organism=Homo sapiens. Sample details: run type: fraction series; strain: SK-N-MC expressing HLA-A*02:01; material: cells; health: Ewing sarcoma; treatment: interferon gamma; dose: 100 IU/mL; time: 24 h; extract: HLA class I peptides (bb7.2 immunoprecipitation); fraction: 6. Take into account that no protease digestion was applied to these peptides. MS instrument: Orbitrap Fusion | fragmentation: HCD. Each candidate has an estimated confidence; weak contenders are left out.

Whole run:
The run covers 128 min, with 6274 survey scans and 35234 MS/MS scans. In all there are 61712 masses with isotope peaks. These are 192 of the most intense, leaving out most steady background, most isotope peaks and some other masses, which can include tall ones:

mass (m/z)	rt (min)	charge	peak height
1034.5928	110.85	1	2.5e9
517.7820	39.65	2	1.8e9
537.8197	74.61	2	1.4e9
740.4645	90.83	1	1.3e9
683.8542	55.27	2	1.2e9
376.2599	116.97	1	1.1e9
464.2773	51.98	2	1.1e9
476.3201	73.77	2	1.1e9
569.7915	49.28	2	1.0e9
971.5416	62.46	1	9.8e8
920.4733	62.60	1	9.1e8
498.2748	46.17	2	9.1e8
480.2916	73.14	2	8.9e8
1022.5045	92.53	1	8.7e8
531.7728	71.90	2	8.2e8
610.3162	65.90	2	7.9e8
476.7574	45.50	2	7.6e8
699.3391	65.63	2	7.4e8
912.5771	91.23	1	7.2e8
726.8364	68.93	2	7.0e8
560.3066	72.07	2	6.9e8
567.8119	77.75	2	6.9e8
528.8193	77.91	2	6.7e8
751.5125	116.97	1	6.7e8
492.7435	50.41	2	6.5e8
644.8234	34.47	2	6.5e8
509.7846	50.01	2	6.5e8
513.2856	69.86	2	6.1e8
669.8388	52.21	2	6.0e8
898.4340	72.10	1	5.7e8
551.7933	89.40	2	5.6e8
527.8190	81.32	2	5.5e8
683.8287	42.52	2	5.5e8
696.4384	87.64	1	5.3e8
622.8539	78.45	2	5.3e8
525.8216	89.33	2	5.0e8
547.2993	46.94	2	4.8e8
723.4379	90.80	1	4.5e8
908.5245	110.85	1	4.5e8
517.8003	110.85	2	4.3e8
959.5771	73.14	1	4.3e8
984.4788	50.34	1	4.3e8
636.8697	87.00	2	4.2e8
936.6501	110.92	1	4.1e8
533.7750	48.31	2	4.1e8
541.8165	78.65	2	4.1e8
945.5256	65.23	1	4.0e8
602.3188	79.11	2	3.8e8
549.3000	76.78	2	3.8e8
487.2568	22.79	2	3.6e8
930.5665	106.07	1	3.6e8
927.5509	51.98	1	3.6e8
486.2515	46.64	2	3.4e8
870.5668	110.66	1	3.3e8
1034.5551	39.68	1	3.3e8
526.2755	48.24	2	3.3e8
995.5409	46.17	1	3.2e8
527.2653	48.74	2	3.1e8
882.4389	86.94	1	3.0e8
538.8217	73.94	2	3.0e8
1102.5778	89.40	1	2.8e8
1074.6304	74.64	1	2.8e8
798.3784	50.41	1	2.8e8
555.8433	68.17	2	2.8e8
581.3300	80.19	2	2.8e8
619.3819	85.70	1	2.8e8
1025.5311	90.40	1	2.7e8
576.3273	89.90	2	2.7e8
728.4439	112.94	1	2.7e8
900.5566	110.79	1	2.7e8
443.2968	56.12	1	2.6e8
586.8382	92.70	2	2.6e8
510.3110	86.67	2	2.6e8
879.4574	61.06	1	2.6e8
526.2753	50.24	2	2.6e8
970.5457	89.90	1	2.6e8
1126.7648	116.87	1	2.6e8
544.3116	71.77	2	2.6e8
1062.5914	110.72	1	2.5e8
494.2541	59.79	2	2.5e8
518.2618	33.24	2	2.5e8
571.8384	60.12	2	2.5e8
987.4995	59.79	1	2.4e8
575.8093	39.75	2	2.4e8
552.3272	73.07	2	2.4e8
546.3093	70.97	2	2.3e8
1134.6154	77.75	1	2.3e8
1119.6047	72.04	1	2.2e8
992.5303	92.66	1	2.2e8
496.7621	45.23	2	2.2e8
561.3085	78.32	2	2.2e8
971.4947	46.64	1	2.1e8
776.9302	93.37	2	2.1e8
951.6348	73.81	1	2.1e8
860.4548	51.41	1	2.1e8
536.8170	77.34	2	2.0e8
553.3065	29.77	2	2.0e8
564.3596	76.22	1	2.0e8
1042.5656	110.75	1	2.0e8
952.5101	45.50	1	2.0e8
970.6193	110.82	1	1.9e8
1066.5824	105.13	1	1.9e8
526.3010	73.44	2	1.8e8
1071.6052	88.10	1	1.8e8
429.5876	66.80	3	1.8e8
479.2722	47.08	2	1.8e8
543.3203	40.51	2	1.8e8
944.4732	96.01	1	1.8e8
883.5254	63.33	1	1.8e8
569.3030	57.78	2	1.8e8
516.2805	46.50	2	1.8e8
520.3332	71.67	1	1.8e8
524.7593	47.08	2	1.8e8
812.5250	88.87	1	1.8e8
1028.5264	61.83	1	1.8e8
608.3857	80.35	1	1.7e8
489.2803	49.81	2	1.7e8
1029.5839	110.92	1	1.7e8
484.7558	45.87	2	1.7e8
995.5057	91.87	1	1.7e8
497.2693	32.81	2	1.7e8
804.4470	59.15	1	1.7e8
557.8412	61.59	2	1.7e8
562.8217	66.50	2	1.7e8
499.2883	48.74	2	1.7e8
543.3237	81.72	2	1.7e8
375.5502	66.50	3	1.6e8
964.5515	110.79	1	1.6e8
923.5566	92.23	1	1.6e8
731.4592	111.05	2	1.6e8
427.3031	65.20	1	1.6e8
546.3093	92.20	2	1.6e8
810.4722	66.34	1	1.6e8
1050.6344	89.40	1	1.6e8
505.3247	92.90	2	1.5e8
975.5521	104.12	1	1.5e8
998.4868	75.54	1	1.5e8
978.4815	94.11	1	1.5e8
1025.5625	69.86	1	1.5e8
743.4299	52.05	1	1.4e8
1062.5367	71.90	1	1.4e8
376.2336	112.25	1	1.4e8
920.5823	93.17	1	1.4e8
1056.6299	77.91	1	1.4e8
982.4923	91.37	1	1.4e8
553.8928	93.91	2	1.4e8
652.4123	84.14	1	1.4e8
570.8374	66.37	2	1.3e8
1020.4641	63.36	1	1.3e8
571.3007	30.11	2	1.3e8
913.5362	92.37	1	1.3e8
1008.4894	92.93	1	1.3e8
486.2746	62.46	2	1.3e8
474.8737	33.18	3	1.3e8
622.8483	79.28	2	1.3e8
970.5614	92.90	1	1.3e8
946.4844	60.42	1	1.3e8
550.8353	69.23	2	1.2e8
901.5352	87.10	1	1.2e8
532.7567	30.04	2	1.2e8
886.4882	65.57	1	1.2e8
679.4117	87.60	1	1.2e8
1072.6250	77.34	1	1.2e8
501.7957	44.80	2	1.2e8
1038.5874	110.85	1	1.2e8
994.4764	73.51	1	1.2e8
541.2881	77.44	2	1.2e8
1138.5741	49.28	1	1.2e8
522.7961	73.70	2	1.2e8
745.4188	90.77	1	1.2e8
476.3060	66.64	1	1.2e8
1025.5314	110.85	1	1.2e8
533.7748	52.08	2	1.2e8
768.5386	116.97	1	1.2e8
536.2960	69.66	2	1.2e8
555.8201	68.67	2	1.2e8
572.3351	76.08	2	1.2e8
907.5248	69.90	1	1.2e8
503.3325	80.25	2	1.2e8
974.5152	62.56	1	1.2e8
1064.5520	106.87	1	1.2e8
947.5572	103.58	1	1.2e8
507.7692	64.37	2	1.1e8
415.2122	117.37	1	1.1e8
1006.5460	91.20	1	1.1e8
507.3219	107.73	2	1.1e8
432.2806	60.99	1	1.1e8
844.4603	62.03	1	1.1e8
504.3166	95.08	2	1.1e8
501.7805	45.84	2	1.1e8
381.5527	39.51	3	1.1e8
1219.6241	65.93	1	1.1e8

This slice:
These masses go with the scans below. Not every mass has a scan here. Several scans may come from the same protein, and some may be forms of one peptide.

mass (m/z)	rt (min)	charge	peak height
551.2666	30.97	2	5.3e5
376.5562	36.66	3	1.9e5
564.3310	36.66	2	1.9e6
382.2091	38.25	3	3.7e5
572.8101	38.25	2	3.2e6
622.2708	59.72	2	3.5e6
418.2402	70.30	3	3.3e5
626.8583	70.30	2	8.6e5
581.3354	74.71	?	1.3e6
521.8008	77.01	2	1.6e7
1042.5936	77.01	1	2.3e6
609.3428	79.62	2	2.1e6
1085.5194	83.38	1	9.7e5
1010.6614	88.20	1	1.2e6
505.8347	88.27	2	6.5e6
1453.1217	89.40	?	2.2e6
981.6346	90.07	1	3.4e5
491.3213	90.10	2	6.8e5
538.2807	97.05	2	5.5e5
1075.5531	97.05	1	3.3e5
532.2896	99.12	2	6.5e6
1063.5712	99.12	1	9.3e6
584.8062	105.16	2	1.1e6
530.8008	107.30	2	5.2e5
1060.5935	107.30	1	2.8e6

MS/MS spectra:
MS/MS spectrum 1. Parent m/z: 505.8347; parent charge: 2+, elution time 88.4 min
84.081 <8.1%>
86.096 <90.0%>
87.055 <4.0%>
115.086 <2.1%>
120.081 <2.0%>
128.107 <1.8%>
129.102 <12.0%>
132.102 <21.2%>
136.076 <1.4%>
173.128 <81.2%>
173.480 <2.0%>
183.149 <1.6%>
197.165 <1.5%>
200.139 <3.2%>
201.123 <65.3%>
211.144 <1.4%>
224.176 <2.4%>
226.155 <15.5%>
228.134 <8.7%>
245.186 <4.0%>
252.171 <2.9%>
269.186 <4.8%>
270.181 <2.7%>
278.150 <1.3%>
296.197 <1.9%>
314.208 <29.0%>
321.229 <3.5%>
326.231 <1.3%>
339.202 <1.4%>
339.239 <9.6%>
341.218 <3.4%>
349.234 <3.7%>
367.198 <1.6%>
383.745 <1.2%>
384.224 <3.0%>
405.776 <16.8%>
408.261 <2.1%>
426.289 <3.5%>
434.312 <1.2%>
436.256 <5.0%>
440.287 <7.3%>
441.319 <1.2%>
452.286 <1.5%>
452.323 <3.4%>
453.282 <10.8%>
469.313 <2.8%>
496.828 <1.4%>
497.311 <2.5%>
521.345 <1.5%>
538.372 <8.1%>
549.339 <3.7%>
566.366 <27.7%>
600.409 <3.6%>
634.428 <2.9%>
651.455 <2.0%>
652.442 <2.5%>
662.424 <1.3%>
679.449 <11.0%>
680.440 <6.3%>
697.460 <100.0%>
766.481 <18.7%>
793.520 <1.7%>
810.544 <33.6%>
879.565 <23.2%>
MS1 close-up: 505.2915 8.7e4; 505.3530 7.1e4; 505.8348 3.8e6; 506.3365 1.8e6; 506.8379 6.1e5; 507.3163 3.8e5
Suggested sequence: SLLPKLNII
Conf.: 0.99
Source protein: Chloride intracellular channel protein 2 (CLIC2, O15247)
Assignments: 132.102 = y1, 245.186 = y2, 600.409 = y5, 697.460 = y6, 349.234 = y6++, 810.544 = y7, 405.776 = y7++, 201.123 = b2, 314.208 = b3, 270.181 = b5++, 652.442 = b6, 766.481 = b7, 383.745 = b7++, 879.565 = b8, 440.287 = b8++, 341.218 = y3-H2O, 680.440 = y6-NH3, 793.520 = y7-NH3, 296.197 = b3-H2O, 521.345 = b5-H2O, 634.428 = b6-H2O, 173.128 = a2, 496.828 = precursor-H2O++, 183.149 = int LP-CO, 200.139 = int LN-CO, 211.144 = int LP, 226.155 = int PK, 228.134 = int LN, 339.239 = int LPK, 452.323 = int LLPK, 453.282 = int PKLN, 469.313 = int KLNI, 566.366 = int PKLNI, 84.081 = imm. K-NH3, 86.096 = imm. L/I, 87.055 = imm. N

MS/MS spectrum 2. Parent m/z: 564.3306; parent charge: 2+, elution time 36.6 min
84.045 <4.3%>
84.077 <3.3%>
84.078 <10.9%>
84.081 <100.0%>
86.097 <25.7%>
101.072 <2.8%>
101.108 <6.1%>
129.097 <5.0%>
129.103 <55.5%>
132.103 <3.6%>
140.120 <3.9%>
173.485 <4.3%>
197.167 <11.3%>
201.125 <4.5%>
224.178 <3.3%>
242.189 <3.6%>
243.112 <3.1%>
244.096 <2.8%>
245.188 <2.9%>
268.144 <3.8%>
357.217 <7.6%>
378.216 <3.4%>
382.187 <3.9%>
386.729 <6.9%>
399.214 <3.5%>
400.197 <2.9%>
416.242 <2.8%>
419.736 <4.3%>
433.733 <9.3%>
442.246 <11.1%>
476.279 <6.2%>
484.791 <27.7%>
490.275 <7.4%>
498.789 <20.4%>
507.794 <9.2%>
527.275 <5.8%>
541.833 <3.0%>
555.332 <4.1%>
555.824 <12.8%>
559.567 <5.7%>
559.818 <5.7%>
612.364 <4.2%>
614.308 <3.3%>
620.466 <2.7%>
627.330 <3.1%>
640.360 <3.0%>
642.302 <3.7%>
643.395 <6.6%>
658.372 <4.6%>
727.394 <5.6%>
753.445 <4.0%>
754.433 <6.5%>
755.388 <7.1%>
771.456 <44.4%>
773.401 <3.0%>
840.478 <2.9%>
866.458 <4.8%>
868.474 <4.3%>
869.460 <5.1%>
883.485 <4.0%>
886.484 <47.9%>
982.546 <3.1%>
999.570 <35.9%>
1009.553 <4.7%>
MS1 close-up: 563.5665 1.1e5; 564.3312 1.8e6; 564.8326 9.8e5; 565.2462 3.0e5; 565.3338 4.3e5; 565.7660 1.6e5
Suggested sequence: KLDQRNQLL
Conf.: 0.99
Source protein: COP9 signalosome complex subunit 7b (COPS7B, Q9H9Q2)
Assignments: 132.103 = y1, 245.188 = y2, 643.395 = y5, 771.456 = y6, 886.484 = y7, 999.570 = y8, 242.189 = b2, 357.217 = b3, 378.216 = b6++, 883.485 = b7, 442.246 = b7++, 498.789 = b8++, 754.433 = y6-NH3, 868.474 = y7-H2O, 869.460 = y7-NH3, 982.546 = y8-NH3, 224.178 = b2-H2O, 866.458 = b7-NH3, 433.733 = b7-NH3++, 490.275 = b8-NH3++, 101.108 = a1, 555.332 = precursor-H2O++, 555.824 = precursor-NH3++, 243.112 = int NQ, 244.096 = int DQ, 399.214 = int QRN, 400.197 = int DQR, 527.275 = int QRNQ, 84.045 = imm. Q-NH3, 84.081 = imm. K-NH3, 86.097 = imm. L/I, 101.072 = imm. Q

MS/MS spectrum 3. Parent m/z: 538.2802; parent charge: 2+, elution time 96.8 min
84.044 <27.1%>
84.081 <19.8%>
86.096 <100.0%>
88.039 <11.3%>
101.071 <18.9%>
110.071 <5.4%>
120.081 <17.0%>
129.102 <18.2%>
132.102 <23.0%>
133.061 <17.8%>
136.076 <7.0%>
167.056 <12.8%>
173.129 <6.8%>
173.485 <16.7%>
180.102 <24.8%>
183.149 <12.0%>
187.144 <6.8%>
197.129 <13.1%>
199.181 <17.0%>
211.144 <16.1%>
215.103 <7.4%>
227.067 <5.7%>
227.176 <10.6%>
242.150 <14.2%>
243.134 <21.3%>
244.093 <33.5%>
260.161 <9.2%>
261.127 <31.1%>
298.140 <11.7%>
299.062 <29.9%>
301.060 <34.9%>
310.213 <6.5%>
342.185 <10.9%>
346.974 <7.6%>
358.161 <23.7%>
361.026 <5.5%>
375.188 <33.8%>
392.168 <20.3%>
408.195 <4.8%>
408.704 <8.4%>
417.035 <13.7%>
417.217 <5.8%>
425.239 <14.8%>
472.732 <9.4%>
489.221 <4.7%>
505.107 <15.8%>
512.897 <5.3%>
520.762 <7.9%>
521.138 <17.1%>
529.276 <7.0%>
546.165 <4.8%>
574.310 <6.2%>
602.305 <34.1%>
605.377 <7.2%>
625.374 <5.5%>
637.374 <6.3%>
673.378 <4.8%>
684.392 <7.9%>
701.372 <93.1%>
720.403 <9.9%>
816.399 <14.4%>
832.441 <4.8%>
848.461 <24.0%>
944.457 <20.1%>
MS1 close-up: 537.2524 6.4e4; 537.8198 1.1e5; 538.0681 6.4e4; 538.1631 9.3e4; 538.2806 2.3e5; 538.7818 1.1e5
Suggested sequence: LM(ox)MPLVDQL
Conf.: 0.95
Not ruled out: LMM(ox)PLVDQL (prob. 0.05)
The peaks do not settle the modification site.
Source protein: HEAT repeat-containing protein 1 (HEATR1, Q9H583)
Assignments (top candidate): 132.102 = y1, 260.161 = y2, 375.188 = y3, 684.392 = y6, 261.127 = b2, 392.168 = b3, 489.221 = b4, 602.305 = b5, 701.372 = b6, 816.399 = b7, 944.457 = b8, 242.150 = y2-H2O, 243.134 = y2-NH3, 358.161 = y3-NH3, 197.129 = b2-CH4SO, 637.374 = b6-CH4SO, 574.310 = a5, 673.378 = a6, 529.276 = precursor-H2O++, 183.149 = int PL-CO, 211.144 = int PL, 215.103 = int VD, 244.093 = int DQ, 310.213 = int PLV, 342.185 = int MPL, 425.239 = int PLVD, 84.044 = imm. Q-NH3, 86.096 = imm. L/I, 88.039 = imm. D, 101.071 = imm. Q

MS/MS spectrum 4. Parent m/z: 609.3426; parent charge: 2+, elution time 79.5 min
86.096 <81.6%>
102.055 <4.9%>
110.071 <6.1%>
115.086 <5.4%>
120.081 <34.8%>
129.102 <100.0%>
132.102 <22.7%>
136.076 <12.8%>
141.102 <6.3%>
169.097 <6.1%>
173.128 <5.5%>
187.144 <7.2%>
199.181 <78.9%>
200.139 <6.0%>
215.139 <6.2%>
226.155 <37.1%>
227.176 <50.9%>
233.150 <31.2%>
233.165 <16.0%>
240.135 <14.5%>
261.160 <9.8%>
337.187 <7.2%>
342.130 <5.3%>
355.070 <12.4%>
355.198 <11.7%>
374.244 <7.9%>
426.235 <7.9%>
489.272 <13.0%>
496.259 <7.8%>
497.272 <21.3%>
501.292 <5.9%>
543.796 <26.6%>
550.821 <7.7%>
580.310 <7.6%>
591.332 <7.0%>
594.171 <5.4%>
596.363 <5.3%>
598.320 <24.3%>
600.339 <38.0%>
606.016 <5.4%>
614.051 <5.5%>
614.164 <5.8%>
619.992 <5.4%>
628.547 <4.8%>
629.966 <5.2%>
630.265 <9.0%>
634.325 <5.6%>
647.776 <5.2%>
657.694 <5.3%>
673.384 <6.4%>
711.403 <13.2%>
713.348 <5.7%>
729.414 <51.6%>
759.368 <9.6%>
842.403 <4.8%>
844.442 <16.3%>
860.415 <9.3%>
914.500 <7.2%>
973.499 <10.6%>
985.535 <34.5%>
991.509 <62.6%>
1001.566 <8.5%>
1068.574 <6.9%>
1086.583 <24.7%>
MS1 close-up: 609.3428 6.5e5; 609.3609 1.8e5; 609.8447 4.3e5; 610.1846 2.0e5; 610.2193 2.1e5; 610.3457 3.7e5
Suggested sequence: LLFDPKEAATI
Conf.: 0.95
Source protein: HEAT repeat-containing protein 1 (HEATR1, Q9H583)
Assignments: 132.102 = y1, 233.150 = y2, 729.414 = y7, 844.442 = y8, 991.509 = y9, 496.259 = y9++, 227.176 = b2, 374.244 = b3, 489.272 = b4, 914.500 = b8, 985.535 = b9, 1086.583 = b10, 543.796 = b10++, 215.139 = y2-H2O, 711.403 = y7-H2O, 973.499 = y9-H2O, 1068.574 = b10-H2O, 199.181 = a2, 600.339 = precursor-H2O++, 226.155 = int PK, 233.165 = int LF-CO, 261.160 = int LF, 337.187 = int PKE-H2O, 355.198 = int PKE, 426.235 = int PKEA, 497.272 = int PKEAA, 598.320 = int PKEAAT, 86.096 = imm. L/I, 102.055 = imm. E, 120.081 = imm. F

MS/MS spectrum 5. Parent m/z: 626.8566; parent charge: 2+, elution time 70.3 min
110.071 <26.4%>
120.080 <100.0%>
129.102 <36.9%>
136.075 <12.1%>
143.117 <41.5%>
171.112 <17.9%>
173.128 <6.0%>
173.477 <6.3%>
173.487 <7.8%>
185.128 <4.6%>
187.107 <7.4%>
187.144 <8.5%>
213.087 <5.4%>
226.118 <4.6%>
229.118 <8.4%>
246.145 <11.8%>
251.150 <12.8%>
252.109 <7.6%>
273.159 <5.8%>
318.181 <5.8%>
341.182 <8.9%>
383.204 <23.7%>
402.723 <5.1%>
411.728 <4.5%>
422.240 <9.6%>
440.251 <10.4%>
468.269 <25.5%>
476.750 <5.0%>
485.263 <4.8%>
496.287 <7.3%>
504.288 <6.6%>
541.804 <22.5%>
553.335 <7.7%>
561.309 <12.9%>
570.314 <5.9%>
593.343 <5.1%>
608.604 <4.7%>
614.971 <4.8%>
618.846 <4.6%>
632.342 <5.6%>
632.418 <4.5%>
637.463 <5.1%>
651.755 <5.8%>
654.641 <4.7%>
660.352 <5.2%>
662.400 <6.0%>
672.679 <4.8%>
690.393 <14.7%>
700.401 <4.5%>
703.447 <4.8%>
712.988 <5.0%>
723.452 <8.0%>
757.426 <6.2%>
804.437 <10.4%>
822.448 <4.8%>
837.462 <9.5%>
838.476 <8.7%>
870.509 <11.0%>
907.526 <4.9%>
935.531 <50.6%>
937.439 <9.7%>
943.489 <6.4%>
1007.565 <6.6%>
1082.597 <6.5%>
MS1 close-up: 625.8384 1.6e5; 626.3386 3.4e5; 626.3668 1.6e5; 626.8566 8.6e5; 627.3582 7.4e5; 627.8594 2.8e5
Suggested sequence: GIFPDKVLHNI
Conf.: 0.99
Source protein: HEAT repeat-containing protein 1 (HEATR1, Q9H583)
Assignments: 246.145 = y2, 383.204 = y3, 496.287 = y4, 723.452 = y6, 838.476 = y7, 935.531 = y8, 468.269 = y8++, 1082.597 = y9, 541.804 = y9++, 171.112 = b2, 318.181 = b3, 757.426 = b7, 870.509 = b8, 1007.565 = b9, 504.288 = b9++, 561.309 = b10++, 229.118 = y2-NH3, 143.117 = a2, 213.087 = int PD, 251.150 = int LH, 252.109 = int HN, 341.182 = int PDK, 440.251 = int PDKV, 553.335 = int PDKVL, 690.393 = int PDKVLH, 110.071 = imm. H, 120.080 = imm. F

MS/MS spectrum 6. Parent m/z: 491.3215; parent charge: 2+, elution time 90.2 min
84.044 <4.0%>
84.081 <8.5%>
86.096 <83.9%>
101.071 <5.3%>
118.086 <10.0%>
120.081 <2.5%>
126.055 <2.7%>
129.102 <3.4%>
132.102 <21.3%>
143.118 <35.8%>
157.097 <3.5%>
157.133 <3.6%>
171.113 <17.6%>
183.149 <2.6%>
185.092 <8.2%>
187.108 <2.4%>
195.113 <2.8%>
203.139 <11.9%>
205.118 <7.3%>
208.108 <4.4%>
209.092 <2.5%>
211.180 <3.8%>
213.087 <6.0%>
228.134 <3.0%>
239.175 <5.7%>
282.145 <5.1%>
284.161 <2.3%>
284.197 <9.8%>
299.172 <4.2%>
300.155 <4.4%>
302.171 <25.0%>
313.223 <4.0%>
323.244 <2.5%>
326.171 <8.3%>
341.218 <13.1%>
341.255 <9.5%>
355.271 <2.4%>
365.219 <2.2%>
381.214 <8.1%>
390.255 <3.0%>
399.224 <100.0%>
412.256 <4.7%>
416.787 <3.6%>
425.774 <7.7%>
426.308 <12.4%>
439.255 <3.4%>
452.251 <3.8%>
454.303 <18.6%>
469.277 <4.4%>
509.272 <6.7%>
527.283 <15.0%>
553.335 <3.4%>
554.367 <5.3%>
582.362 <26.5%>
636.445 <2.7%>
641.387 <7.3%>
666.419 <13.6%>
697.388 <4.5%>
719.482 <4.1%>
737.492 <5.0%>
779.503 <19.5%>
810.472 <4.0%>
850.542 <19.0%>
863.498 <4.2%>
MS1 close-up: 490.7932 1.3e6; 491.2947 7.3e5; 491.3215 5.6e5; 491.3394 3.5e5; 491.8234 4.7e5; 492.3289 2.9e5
Suggested sequence: KLVPDLLAI
Conf.: 0.98
Source protein: HEAT repeat-containing protein 1 (HEATR1, Q9H583)
Assignments: 132.102 = y1, 203.139 = y2, 641.387 = y6, 341.255 = b3, 553.335 = b5, 666.419 = b6, 779.503 = b7, 390.255 = b7++, 850.542 = b8, 425.774 = b8++, 323.244 = b3-H2O, 326.171 = int PDL, 439.255 = int PDLL, 84.081 = imm. K-NH3, 86.096 = imm. L/I
Probable co-eluting peptide: GILGIQPPSV (2+), giving 118.086 = y1, 171.113 = b2, 205.118 = y2, 284.197 = b3, 302.171 = y3, 341.218 = b4, 399.224 = y4, 454.303 = b5, 527.283 = y5, 582.362 = b6, 697.388 = y7, 810.472 = y8, 863.498 = b9

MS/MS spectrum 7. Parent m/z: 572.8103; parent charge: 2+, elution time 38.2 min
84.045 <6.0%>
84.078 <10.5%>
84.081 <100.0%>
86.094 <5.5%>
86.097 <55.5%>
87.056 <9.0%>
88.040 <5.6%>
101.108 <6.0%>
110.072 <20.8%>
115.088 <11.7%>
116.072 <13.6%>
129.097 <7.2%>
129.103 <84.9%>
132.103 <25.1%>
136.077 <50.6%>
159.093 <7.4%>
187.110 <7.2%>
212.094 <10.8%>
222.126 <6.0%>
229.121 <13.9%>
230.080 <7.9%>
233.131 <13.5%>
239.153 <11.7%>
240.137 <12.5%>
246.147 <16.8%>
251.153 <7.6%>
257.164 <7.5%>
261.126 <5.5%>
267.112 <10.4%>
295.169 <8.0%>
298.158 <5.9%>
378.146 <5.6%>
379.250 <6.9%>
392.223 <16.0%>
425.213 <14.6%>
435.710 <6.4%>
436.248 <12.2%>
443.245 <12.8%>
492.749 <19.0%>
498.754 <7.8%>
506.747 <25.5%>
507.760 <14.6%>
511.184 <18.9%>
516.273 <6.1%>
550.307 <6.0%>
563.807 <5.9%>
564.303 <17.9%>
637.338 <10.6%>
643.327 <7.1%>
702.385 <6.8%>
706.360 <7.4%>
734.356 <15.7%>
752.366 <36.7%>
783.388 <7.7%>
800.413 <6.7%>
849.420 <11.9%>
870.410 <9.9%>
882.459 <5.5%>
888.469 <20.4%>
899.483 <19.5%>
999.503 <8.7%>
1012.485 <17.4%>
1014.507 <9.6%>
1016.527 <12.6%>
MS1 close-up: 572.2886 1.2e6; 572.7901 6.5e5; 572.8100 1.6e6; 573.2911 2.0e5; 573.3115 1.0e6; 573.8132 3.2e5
Suggested sequence: KQWKDNVNL
Conf.: 0.99
Source protein: Phosphatidylinositol 4-kinase alpha (PI4KA, P42356)
Assignments: 132.103 = y1, 246.147 = y2, 702.385 = y6, 888.469 = y7, 1016.527 = y8, 257.164 = b2, 443.245 = b3, 800.413 = b6, 899.483 = b7, 229.121 = y2-NH3, 999.503 = y8-NH3, 239.153 = b2-H2O, 240.137 = b2-NH3, 783.388 = b6-NH3, 882.459 = b7-NH3, 498.754 = b8-NH3++, 101.108 = a1, 563.807 = precursor-H2O++, 564.303 = precursor-NH3++, 84.045 = imm. Q-NH3, 84.081 = imm. K-NH3, 86.097 = imm. L/I, 87.056 = imm. N, 88.040 = imm. D, 159.093 = imm. W
Probable co-eluting peptide: KLHEEDPYI (2+), giving 295.169 = y2, 379.250 = b3, 392.223 = y3, 637.338 = b5, 752.366 = b6, 849.420 = b7, 1012.485 = b8

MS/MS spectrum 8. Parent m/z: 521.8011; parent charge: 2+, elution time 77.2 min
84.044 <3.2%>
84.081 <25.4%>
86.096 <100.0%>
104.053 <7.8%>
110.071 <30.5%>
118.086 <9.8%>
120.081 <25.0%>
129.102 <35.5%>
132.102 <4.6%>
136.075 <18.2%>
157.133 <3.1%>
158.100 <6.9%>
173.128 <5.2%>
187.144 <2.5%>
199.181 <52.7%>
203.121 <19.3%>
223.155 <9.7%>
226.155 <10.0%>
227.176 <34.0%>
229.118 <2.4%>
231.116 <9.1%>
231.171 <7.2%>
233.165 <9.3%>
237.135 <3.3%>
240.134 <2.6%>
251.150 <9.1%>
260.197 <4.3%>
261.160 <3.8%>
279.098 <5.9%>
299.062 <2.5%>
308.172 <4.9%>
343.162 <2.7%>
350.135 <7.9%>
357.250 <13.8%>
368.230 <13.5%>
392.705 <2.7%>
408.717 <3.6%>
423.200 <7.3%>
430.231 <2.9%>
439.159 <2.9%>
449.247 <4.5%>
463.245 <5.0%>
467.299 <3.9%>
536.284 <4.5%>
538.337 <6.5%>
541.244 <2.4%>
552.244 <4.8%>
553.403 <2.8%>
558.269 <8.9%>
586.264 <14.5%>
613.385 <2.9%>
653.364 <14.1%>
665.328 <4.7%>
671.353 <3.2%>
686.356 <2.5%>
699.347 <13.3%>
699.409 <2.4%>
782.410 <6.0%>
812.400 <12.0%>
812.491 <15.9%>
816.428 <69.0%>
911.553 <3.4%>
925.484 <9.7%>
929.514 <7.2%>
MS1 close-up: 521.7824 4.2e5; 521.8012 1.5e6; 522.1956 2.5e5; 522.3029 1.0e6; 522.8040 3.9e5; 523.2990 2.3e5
Suggested sequence: LLYDAVHIV
Conf.: 0.99
Source protein: Glutamate receptor ionotropic, kainate 3 (GRIK3, Q13003)
Assignments: 118.086 = y1, 231.171 = y2, 368.230 = y3, 467.299 = y4, 538.337 = y5, 653.364 = y6, 816.428 = y7, 408.717 = y7++, 929.514 = y8, 227.176 = b2, 199.181 = a2, 223.155 = int HI-CO, 237.135 = int VH, 251.150 = int HI, 279.098 = int YD, 308.172 = int AVH, 350.135 = int YDA, 423.200 = int DAVH, 86.096 = imm. L/I, 110.071 = imm. H, 136.075 = imm. Y

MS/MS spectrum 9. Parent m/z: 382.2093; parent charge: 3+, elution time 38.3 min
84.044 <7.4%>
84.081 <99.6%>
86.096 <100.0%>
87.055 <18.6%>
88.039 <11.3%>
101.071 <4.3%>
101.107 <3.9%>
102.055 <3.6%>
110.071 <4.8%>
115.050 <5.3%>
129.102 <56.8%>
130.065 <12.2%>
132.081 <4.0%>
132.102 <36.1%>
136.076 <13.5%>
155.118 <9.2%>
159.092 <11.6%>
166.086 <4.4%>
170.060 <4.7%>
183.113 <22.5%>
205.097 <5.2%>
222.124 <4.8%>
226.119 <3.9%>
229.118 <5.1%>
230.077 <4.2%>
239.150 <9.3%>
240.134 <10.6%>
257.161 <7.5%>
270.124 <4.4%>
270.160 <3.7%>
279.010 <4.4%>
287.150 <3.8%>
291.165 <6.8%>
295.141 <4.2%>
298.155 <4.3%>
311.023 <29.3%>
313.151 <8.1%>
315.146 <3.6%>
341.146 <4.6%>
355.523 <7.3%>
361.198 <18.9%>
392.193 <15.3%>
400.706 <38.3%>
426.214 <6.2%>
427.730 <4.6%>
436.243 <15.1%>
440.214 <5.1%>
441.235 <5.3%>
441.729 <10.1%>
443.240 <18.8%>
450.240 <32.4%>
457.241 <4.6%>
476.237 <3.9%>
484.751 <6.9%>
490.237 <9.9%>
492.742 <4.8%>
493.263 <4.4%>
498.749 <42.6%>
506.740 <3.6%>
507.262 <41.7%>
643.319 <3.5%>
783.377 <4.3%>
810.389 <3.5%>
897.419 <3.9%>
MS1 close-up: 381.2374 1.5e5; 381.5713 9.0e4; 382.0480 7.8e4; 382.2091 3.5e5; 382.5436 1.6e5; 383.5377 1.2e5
The same neutral mass as scan 7, at another charge and at about the same time. Recurring here: that scan's b2, b3 and y1.
Suggested sequence: KQWKDNVNL
Conf.: 0.99
Source protein: Phosphatidylinositol 4-kinase alpha (PI4KA, P42356)
Assignments: 132.102 = y1, 257.161 = b2, 443.240 = b3, 222.124 = b3++, 400.706 = b6++, 450.240 = b7++, 507.262 = b8++, 229.118 = y2-NH3, 239.150 = b2-H2O, 240.134 = b2-NH3, 426.214 = b3-NH3, 783.377 = b6-NH3, 392.193 = b6-NH3++, 441.235 = b7-H2O++, 441.729 = b7-NH3++, 498.749 = b8-NH3++, 101.107 = a1, 230.077 = int DN, 287.150 = int QW-CO, 315.146 = int QW, 457.241 = int KDNV, 84.044 = imm. Q-NH3, 84.081 = imm. K-NH3, 86.096 = imm. L/I, 87.055 = imm. N, 88.039 = imm. D, 101.071 = imm. Q, 159.092 = imm. W

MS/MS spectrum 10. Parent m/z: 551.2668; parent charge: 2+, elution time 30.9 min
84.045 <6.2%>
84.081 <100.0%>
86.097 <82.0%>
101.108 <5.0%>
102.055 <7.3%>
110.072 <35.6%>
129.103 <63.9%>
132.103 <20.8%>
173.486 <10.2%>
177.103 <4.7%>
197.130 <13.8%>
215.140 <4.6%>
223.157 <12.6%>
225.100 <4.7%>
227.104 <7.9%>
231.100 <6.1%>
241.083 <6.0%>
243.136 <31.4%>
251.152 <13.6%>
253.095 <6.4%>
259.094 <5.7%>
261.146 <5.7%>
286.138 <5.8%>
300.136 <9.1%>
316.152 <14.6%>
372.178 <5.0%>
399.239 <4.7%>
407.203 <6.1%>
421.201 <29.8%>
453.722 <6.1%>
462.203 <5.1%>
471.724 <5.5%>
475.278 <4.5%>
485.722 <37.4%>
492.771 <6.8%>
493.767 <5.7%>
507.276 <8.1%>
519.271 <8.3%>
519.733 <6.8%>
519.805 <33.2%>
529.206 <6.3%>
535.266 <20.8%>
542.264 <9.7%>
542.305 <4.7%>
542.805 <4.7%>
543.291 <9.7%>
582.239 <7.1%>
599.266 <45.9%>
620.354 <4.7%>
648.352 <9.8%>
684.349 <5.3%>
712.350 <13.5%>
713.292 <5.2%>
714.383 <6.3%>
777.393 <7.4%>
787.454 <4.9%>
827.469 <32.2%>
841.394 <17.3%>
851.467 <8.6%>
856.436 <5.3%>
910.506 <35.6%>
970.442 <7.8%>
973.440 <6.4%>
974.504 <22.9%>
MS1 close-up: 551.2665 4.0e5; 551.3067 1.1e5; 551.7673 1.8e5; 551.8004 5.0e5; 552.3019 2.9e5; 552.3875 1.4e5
Suggested sequence: KAM(ox)DHIEEL
Conf.: 0.98
Source protein: Vacuolar protein sorting-associated protein 8 homolog (VPS8, Q8N3P4)
Assignments: 132.103 = y1, 261.146 = y2, 973.440 = y8, 462.203 = b4, 599.266 = b5, 300.136 = b5++, 712.350 = b6, 841.394 = b7, 421.201 = b7++, 970.442 = b8, 485.722 = b8++, 243.136 = y2-H2O, 372.178 = y3-H2O, 535.266 = b5-CH4SO, 582.239 = b5-NH3, 648.352 = b6-CH4SO, 777.393 = b7-CH4SO, 101.108 = a1, 519.271 = precursor-CH4SO++, 542.264 = precursor-H2O++, 84.045 = imm. E-H2O, 84.081 = imm. K-NH3, 86.097 = imm. L/I, 102.055 = imm. E, 110.072 = imm. H
Probable co-eluting peptide: KM(ox)LERIPEA (2+), giving 316.152 = y3, 714.383 = y6, 787.454 = b6, 827.469 = y7, 974.504 = y8

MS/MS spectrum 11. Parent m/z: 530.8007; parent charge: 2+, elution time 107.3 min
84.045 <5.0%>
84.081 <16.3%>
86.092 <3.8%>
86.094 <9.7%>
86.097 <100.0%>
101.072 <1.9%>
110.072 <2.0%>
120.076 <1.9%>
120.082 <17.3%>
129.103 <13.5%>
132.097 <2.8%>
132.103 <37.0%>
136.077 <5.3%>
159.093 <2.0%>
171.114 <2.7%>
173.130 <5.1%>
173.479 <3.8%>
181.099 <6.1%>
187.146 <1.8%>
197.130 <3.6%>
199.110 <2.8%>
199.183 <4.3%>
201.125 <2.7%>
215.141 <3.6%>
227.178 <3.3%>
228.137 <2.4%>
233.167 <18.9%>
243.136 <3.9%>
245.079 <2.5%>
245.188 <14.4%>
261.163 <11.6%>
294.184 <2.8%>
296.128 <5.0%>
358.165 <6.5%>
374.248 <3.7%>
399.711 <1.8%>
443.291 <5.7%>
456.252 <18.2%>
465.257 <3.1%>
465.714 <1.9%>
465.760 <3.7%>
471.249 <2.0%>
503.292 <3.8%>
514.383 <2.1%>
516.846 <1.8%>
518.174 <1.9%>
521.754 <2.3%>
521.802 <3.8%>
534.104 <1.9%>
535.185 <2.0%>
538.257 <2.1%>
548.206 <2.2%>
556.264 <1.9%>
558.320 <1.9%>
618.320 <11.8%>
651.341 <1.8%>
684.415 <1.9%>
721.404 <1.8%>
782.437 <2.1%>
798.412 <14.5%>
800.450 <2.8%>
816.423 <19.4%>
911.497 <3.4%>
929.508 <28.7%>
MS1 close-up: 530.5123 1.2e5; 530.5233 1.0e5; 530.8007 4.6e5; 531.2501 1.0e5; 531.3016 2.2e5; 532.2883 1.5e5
Suggested sequence: FILEDPTLL
Conf.: 0.99
Source protein: Vacuolar protein sorting-associated protein 8 homolog (VPS8, Q8N3P4)
Assignments: 132.103 = y1, 245.188 = y2, 443.291 = y4, 558.320 = y5, 800.450 = y7, 261.163 = b2, 374.248 = b3, 503.292 = b4, 618.320 = b5, 816.423 = b7, 929.508 = b8, 227.178 = y2-H2O, 782.437 = y7-H2O, 798.412 = b7-H2O, 911.497 = b8-H2O, 233.167 = a2, 521.802 = precursor-H2O++, 171.114 = int PT-CO, 181.099 = int PT-H2O, 187.146 = int TL-CO, 197.130 = int TL-H2O, 199.110 = int PT, 215.141 = int TL, 243.136 = int LE, 245.079 = int ED, 358.165 = int LED, 471.249 = int ILED, 84.045 = imm. E-H2O, 86.097 = imm. L/I, 120.082 = imm. F

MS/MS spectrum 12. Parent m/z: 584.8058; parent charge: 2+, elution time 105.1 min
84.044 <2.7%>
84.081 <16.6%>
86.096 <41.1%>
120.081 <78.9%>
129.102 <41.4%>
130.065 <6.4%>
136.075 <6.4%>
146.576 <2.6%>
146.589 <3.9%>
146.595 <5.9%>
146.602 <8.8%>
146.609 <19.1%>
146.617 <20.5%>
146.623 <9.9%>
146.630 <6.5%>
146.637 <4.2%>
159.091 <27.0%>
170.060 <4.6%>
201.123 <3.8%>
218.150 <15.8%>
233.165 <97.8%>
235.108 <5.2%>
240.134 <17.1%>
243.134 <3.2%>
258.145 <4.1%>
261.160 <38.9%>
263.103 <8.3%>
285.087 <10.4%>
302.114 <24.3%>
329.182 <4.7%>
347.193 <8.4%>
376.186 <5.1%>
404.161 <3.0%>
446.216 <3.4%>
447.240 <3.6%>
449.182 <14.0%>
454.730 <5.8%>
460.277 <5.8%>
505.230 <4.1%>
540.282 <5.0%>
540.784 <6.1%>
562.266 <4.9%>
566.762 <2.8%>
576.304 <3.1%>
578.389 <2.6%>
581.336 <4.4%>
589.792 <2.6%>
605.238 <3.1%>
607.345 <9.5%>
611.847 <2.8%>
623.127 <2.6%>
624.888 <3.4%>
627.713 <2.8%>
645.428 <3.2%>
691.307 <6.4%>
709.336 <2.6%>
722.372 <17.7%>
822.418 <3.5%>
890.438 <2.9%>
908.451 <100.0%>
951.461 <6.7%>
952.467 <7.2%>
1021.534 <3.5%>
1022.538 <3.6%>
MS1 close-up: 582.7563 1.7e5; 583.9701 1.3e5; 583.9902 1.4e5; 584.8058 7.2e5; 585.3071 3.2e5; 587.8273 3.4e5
Suggested sequence: FIWDFLEKA
Conf.: 0.99
Source protein: DENN domain-containing protein 5A (DENND5A, Q6IQ26)
Assignments: 218.150 = y2, 347.193 = y3, 460.277 = y4, 607.345 = y5, 722.372 = y6, 908.451 = y7, 454.730 = y7++, 1021.534 = y8, 261.160 = b2, 447.240 = b3, 562.266 = b4, 709.336 = b5, 822.418 = b6, 951.461 = b7, 540.282 = b8++, 201.123 = y2-NH3, 329.182 = y3-H2O, 890.438 = y7-H2O, 446.216 = y7-NH3++, 233.165 = a2, 235.108 = int DF-CO, 240.134 = int EK-H2O, 243.134 = int LE, 258.145 = int EK, 263.103 = int DF, 302.114 = int WD, 376.186 = int DFL, 449.182 = int WDF, 505.230 = int DFLE, 84.044 = imm. E-H2O, 84.081 = imm. K-NH3, 86.096 = imm. L/I, 120.081 = imm. F, 159.091 = imm. W, 540.784 = b8++ M+1, 952.467 = b7 M+1, 1022.538 = y8 M+1

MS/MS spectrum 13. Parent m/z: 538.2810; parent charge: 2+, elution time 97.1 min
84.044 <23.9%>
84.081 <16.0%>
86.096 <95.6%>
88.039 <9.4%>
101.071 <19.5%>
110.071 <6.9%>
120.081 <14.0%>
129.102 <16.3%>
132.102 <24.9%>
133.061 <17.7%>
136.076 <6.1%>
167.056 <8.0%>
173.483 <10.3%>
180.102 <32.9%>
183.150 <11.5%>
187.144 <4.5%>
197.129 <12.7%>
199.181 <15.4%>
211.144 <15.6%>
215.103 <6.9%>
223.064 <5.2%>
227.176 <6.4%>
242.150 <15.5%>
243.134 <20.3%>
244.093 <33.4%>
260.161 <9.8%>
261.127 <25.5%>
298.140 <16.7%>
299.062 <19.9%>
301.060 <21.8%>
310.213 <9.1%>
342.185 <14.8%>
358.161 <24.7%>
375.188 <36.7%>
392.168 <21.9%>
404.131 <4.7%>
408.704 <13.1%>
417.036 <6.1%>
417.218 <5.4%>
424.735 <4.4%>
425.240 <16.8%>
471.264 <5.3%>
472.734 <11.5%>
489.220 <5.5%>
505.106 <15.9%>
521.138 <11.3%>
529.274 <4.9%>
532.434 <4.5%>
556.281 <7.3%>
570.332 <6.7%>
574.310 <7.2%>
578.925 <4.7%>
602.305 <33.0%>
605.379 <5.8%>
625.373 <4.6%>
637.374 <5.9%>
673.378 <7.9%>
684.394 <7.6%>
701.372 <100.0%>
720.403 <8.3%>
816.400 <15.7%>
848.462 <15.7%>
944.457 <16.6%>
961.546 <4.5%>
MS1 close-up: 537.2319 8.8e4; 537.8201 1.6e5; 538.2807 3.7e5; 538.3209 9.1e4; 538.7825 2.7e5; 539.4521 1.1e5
Same precursor as scan 3 and at about the same time. Shared peaks include scan 3's b5, b6, b7, b8, y1, y2, y3 and y6.
Suggested sequence: LM(ox)MPLVDQL
Conf.: 0.95
Source protein: HEAT repeat-containing protein 1 (HEATR1, Q9H583)
Assignments: 132.102 = y1, 260.161 = y2, 375.188 = y3, 684.394 = y6, 261.127 = b2, 392.168 = b3, 489.220 = b4, 602.305 = b5, 701.372 = b6, 816.400 = b7, 944.457 = b8, 242.150 = y2-H2O, 243.134 = y2-NH3, 358.161 = y3-NH3, 197.129 = b2-CH4SO, 637.374 = b6-CH4SO, 574.310 = a5, 673.378 = a6, 529.274 = precursor-H2O++, 183.150 = int PL-CO, 211.144 = int PL, 215.103 = int VD, 244.093 = int DQ, 310.213 = int PLV, 342.185 = int MPL, 425.240 = int PLVD, 84.044 = imm. Q-NH3, 86.096 = imm. L/I, 88.039 = imm. D, 101.071 = imm. Q

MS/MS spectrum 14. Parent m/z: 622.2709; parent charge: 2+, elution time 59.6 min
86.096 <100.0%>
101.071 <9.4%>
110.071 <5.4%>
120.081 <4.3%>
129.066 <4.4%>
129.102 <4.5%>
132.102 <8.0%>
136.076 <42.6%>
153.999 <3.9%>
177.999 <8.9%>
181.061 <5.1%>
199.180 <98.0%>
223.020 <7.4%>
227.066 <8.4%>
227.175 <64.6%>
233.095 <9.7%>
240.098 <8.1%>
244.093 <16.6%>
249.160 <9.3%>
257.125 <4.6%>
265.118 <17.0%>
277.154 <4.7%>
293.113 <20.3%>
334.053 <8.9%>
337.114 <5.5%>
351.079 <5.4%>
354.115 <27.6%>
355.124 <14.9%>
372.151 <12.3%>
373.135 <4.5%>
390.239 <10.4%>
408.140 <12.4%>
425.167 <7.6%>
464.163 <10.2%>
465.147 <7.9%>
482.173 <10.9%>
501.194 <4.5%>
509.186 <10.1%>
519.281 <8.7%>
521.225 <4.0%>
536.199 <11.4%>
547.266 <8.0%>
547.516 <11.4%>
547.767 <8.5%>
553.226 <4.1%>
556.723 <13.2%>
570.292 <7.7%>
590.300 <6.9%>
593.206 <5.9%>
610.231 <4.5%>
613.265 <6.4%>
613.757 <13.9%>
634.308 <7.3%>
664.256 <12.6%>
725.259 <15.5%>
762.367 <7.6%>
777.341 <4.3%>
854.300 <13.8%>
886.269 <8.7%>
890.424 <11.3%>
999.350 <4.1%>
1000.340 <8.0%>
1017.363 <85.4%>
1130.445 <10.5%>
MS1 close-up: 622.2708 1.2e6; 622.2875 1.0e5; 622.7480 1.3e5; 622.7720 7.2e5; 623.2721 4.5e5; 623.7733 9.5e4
Suggested sequence: no reliable match

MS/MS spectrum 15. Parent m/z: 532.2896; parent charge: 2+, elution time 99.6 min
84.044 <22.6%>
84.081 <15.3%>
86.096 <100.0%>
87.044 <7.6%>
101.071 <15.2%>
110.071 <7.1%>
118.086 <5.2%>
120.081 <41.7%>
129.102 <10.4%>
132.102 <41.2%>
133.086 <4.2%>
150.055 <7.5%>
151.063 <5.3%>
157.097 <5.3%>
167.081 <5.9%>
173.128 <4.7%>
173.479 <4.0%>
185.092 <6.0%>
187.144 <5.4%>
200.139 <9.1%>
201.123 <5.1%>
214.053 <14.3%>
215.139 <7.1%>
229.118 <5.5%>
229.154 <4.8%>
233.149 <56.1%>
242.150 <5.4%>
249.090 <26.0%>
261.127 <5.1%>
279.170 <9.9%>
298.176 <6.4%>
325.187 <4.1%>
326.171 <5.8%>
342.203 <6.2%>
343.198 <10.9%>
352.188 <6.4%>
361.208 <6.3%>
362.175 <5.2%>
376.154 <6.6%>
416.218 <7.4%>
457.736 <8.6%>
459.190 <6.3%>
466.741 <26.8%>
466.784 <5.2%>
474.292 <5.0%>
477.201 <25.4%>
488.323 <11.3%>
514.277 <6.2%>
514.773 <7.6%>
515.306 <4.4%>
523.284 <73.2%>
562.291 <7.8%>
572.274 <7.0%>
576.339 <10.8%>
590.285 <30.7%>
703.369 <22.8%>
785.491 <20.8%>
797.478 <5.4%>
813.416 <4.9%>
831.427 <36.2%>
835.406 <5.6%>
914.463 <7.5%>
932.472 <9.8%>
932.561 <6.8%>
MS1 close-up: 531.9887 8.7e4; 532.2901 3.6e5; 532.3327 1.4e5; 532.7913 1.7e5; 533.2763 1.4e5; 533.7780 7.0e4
Suggested sequence: TM(ox)LDILQTL
Conf.: 0.99
Source protein: Phosphatidylinositol 4-kinase alpha (PI4KA, P42356)
Assignments: 132.102 = y1, 233.149 = y2, 361.208 = y3, 474.292 = y4, 249.090 = b2, 362.175 = b3, 477.201 = b4, 590.285 = b5, 703.369 = b6, 831.427 = b7, 932.472 = b8, 215.139 = y2-H2O, 343.198 = y3-H2O, 797.478 = y7-H2O, 185.092 = b2-CH4SO, 298.176 = b3-CH4SO, 459.190 = b4-H2O, 572.274 = b5-H2O, 813.416 = b7-H2O, 914.463 = b8-H2O, 562.291 = a5, 523.284 = precursor-H2O++, 201.123 = int LD-CO, 229.118 = int LD, 242.150 = int LQ, 261.127 = int M(ox)L, 342.203 = int LDI, 376.154 = int M(ox)LD, 84.044 = imm. Q-NH3, 86.096 = imm. L/I, 101.071 = imm. Q

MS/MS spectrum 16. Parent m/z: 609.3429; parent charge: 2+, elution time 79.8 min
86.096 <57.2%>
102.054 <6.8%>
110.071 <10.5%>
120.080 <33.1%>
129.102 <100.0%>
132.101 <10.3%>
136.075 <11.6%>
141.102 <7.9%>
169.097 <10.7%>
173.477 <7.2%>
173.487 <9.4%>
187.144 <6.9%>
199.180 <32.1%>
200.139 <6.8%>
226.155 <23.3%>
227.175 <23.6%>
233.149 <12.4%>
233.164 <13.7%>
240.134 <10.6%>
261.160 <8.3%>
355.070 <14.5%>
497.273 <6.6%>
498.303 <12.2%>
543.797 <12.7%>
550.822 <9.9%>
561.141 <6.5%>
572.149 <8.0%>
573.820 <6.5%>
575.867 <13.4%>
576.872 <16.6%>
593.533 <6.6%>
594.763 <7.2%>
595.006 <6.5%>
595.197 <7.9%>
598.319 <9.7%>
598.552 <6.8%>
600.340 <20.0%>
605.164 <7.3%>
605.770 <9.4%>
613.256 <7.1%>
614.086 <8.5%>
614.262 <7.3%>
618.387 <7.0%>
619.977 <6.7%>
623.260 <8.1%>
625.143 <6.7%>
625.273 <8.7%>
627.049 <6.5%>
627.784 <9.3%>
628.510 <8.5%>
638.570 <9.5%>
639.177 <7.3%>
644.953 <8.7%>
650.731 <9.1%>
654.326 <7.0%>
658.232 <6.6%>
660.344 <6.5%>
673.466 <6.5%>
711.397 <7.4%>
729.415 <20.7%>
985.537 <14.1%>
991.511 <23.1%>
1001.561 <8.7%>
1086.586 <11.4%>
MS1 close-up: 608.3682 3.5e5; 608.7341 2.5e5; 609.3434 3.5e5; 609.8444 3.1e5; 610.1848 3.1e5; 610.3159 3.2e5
The same precursor as scan 4 and at about the same time. The peaks in common include scan 4's b2, b9, b10, b10++, y1, y2, y7 and y9.
Suggested sequence: LLFDPKEAATI
Conf.: 0.75
Source protein: HEAT repeat-containing protein 1 (HEATR1, Q9H583), if the peptide is right
Assignments: 132.101 = y1, 233.149 = y2, 729.415 = y7, 991.511 = y9, 227.175 = b2, 985.537 = b9, 1086.586 = b10, 543.797 = b10++, 711.397 = y7-H2O, 199.180 = a2, 600.340 = precursor-H2O++, 497.273 = int PKEAA, 598.319 = int PKEAAT, 86.096 = imm. L/I, 102.054 = imm. E, 120.080 = imm. F

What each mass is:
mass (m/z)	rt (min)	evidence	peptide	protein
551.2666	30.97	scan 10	KAM(ox)DHIEEL	VPS8
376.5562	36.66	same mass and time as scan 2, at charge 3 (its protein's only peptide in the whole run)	KLDQRNQLL	COPS7B (rests on one peptide)
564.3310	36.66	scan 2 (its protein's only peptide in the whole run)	KLDQRNQLL	COPS7B (rests on one peptide)
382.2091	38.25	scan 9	KQWKDNVNL	PI4KA
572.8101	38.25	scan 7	KQWKDNVNL	PI4KA
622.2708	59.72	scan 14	no label	-
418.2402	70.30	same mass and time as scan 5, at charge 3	GIFPDKVLHNI	HEATR1
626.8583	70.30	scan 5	GIFPDKVLHNI	HEATR1
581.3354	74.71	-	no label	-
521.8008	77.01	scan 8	LLYDAVHIV	GRIK3
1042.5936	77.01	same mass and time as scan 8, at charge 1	LLYDAVHIV	GRIK3
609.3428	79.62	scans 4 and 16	LLFDPKEAATI	HEATR1
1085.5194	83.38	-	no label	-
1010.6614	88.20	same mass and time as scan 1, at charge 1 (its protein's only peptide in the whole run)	SLLPKLNII	CLIC2 (rests on one peptide)
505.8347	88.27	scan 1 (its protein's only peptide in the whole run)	SLLPKLNII	CLIC2 (rests on one peptide)
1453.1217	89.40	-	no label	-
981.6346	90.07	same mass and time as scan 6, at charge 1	KLVPDLLAI	HEATR1
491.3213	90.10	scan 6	KLVPDLLAI	HEATR1
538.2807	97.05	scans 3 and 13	LM(ox)MPLVDQL	HEATR1
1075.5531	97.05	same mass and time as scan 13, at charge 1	LM(ox)MPLVDQL	HEATR1
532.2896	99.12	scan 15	TM(ox)LDILQTL	PI4KA
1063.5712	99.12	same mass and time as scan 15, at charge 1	TM(ox)LDILQTL	PI4KA
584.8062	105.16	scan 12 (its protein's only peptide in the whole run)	FIWDFLEKA	DENND5A (rests on one peptide)
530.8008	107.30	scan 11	FILEDPTLL	VPS8
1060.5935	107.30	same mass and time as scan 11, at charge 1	FILEDPTLL	VPS8

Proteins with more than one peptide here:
- Scans 3, 4, 5, 6 and 13: 4 peptides of HEAT repeat-containing protein 1 (HEATR1, Q9H583). These scans cover residues 29-39, 1313-1323, 1643-1651 and 2019-2027 of its 2144 residues. Scan 16 may belong here too.
- Scans 7, 9 and 15: 2 peptides of Phosphatidylinositol 4-kinase alpha (PI4KA, P42356). These scans cover residues 1009-1017 and 1538-1546 of its 2102 residues.
- Scans 10 and 11: 2 peptides of Vacuolar protein sorting-associated protein 8 homolog (VPS8, Q8N3P4). These scans cover residues 82-90 and 960-968 of its 1428 residues.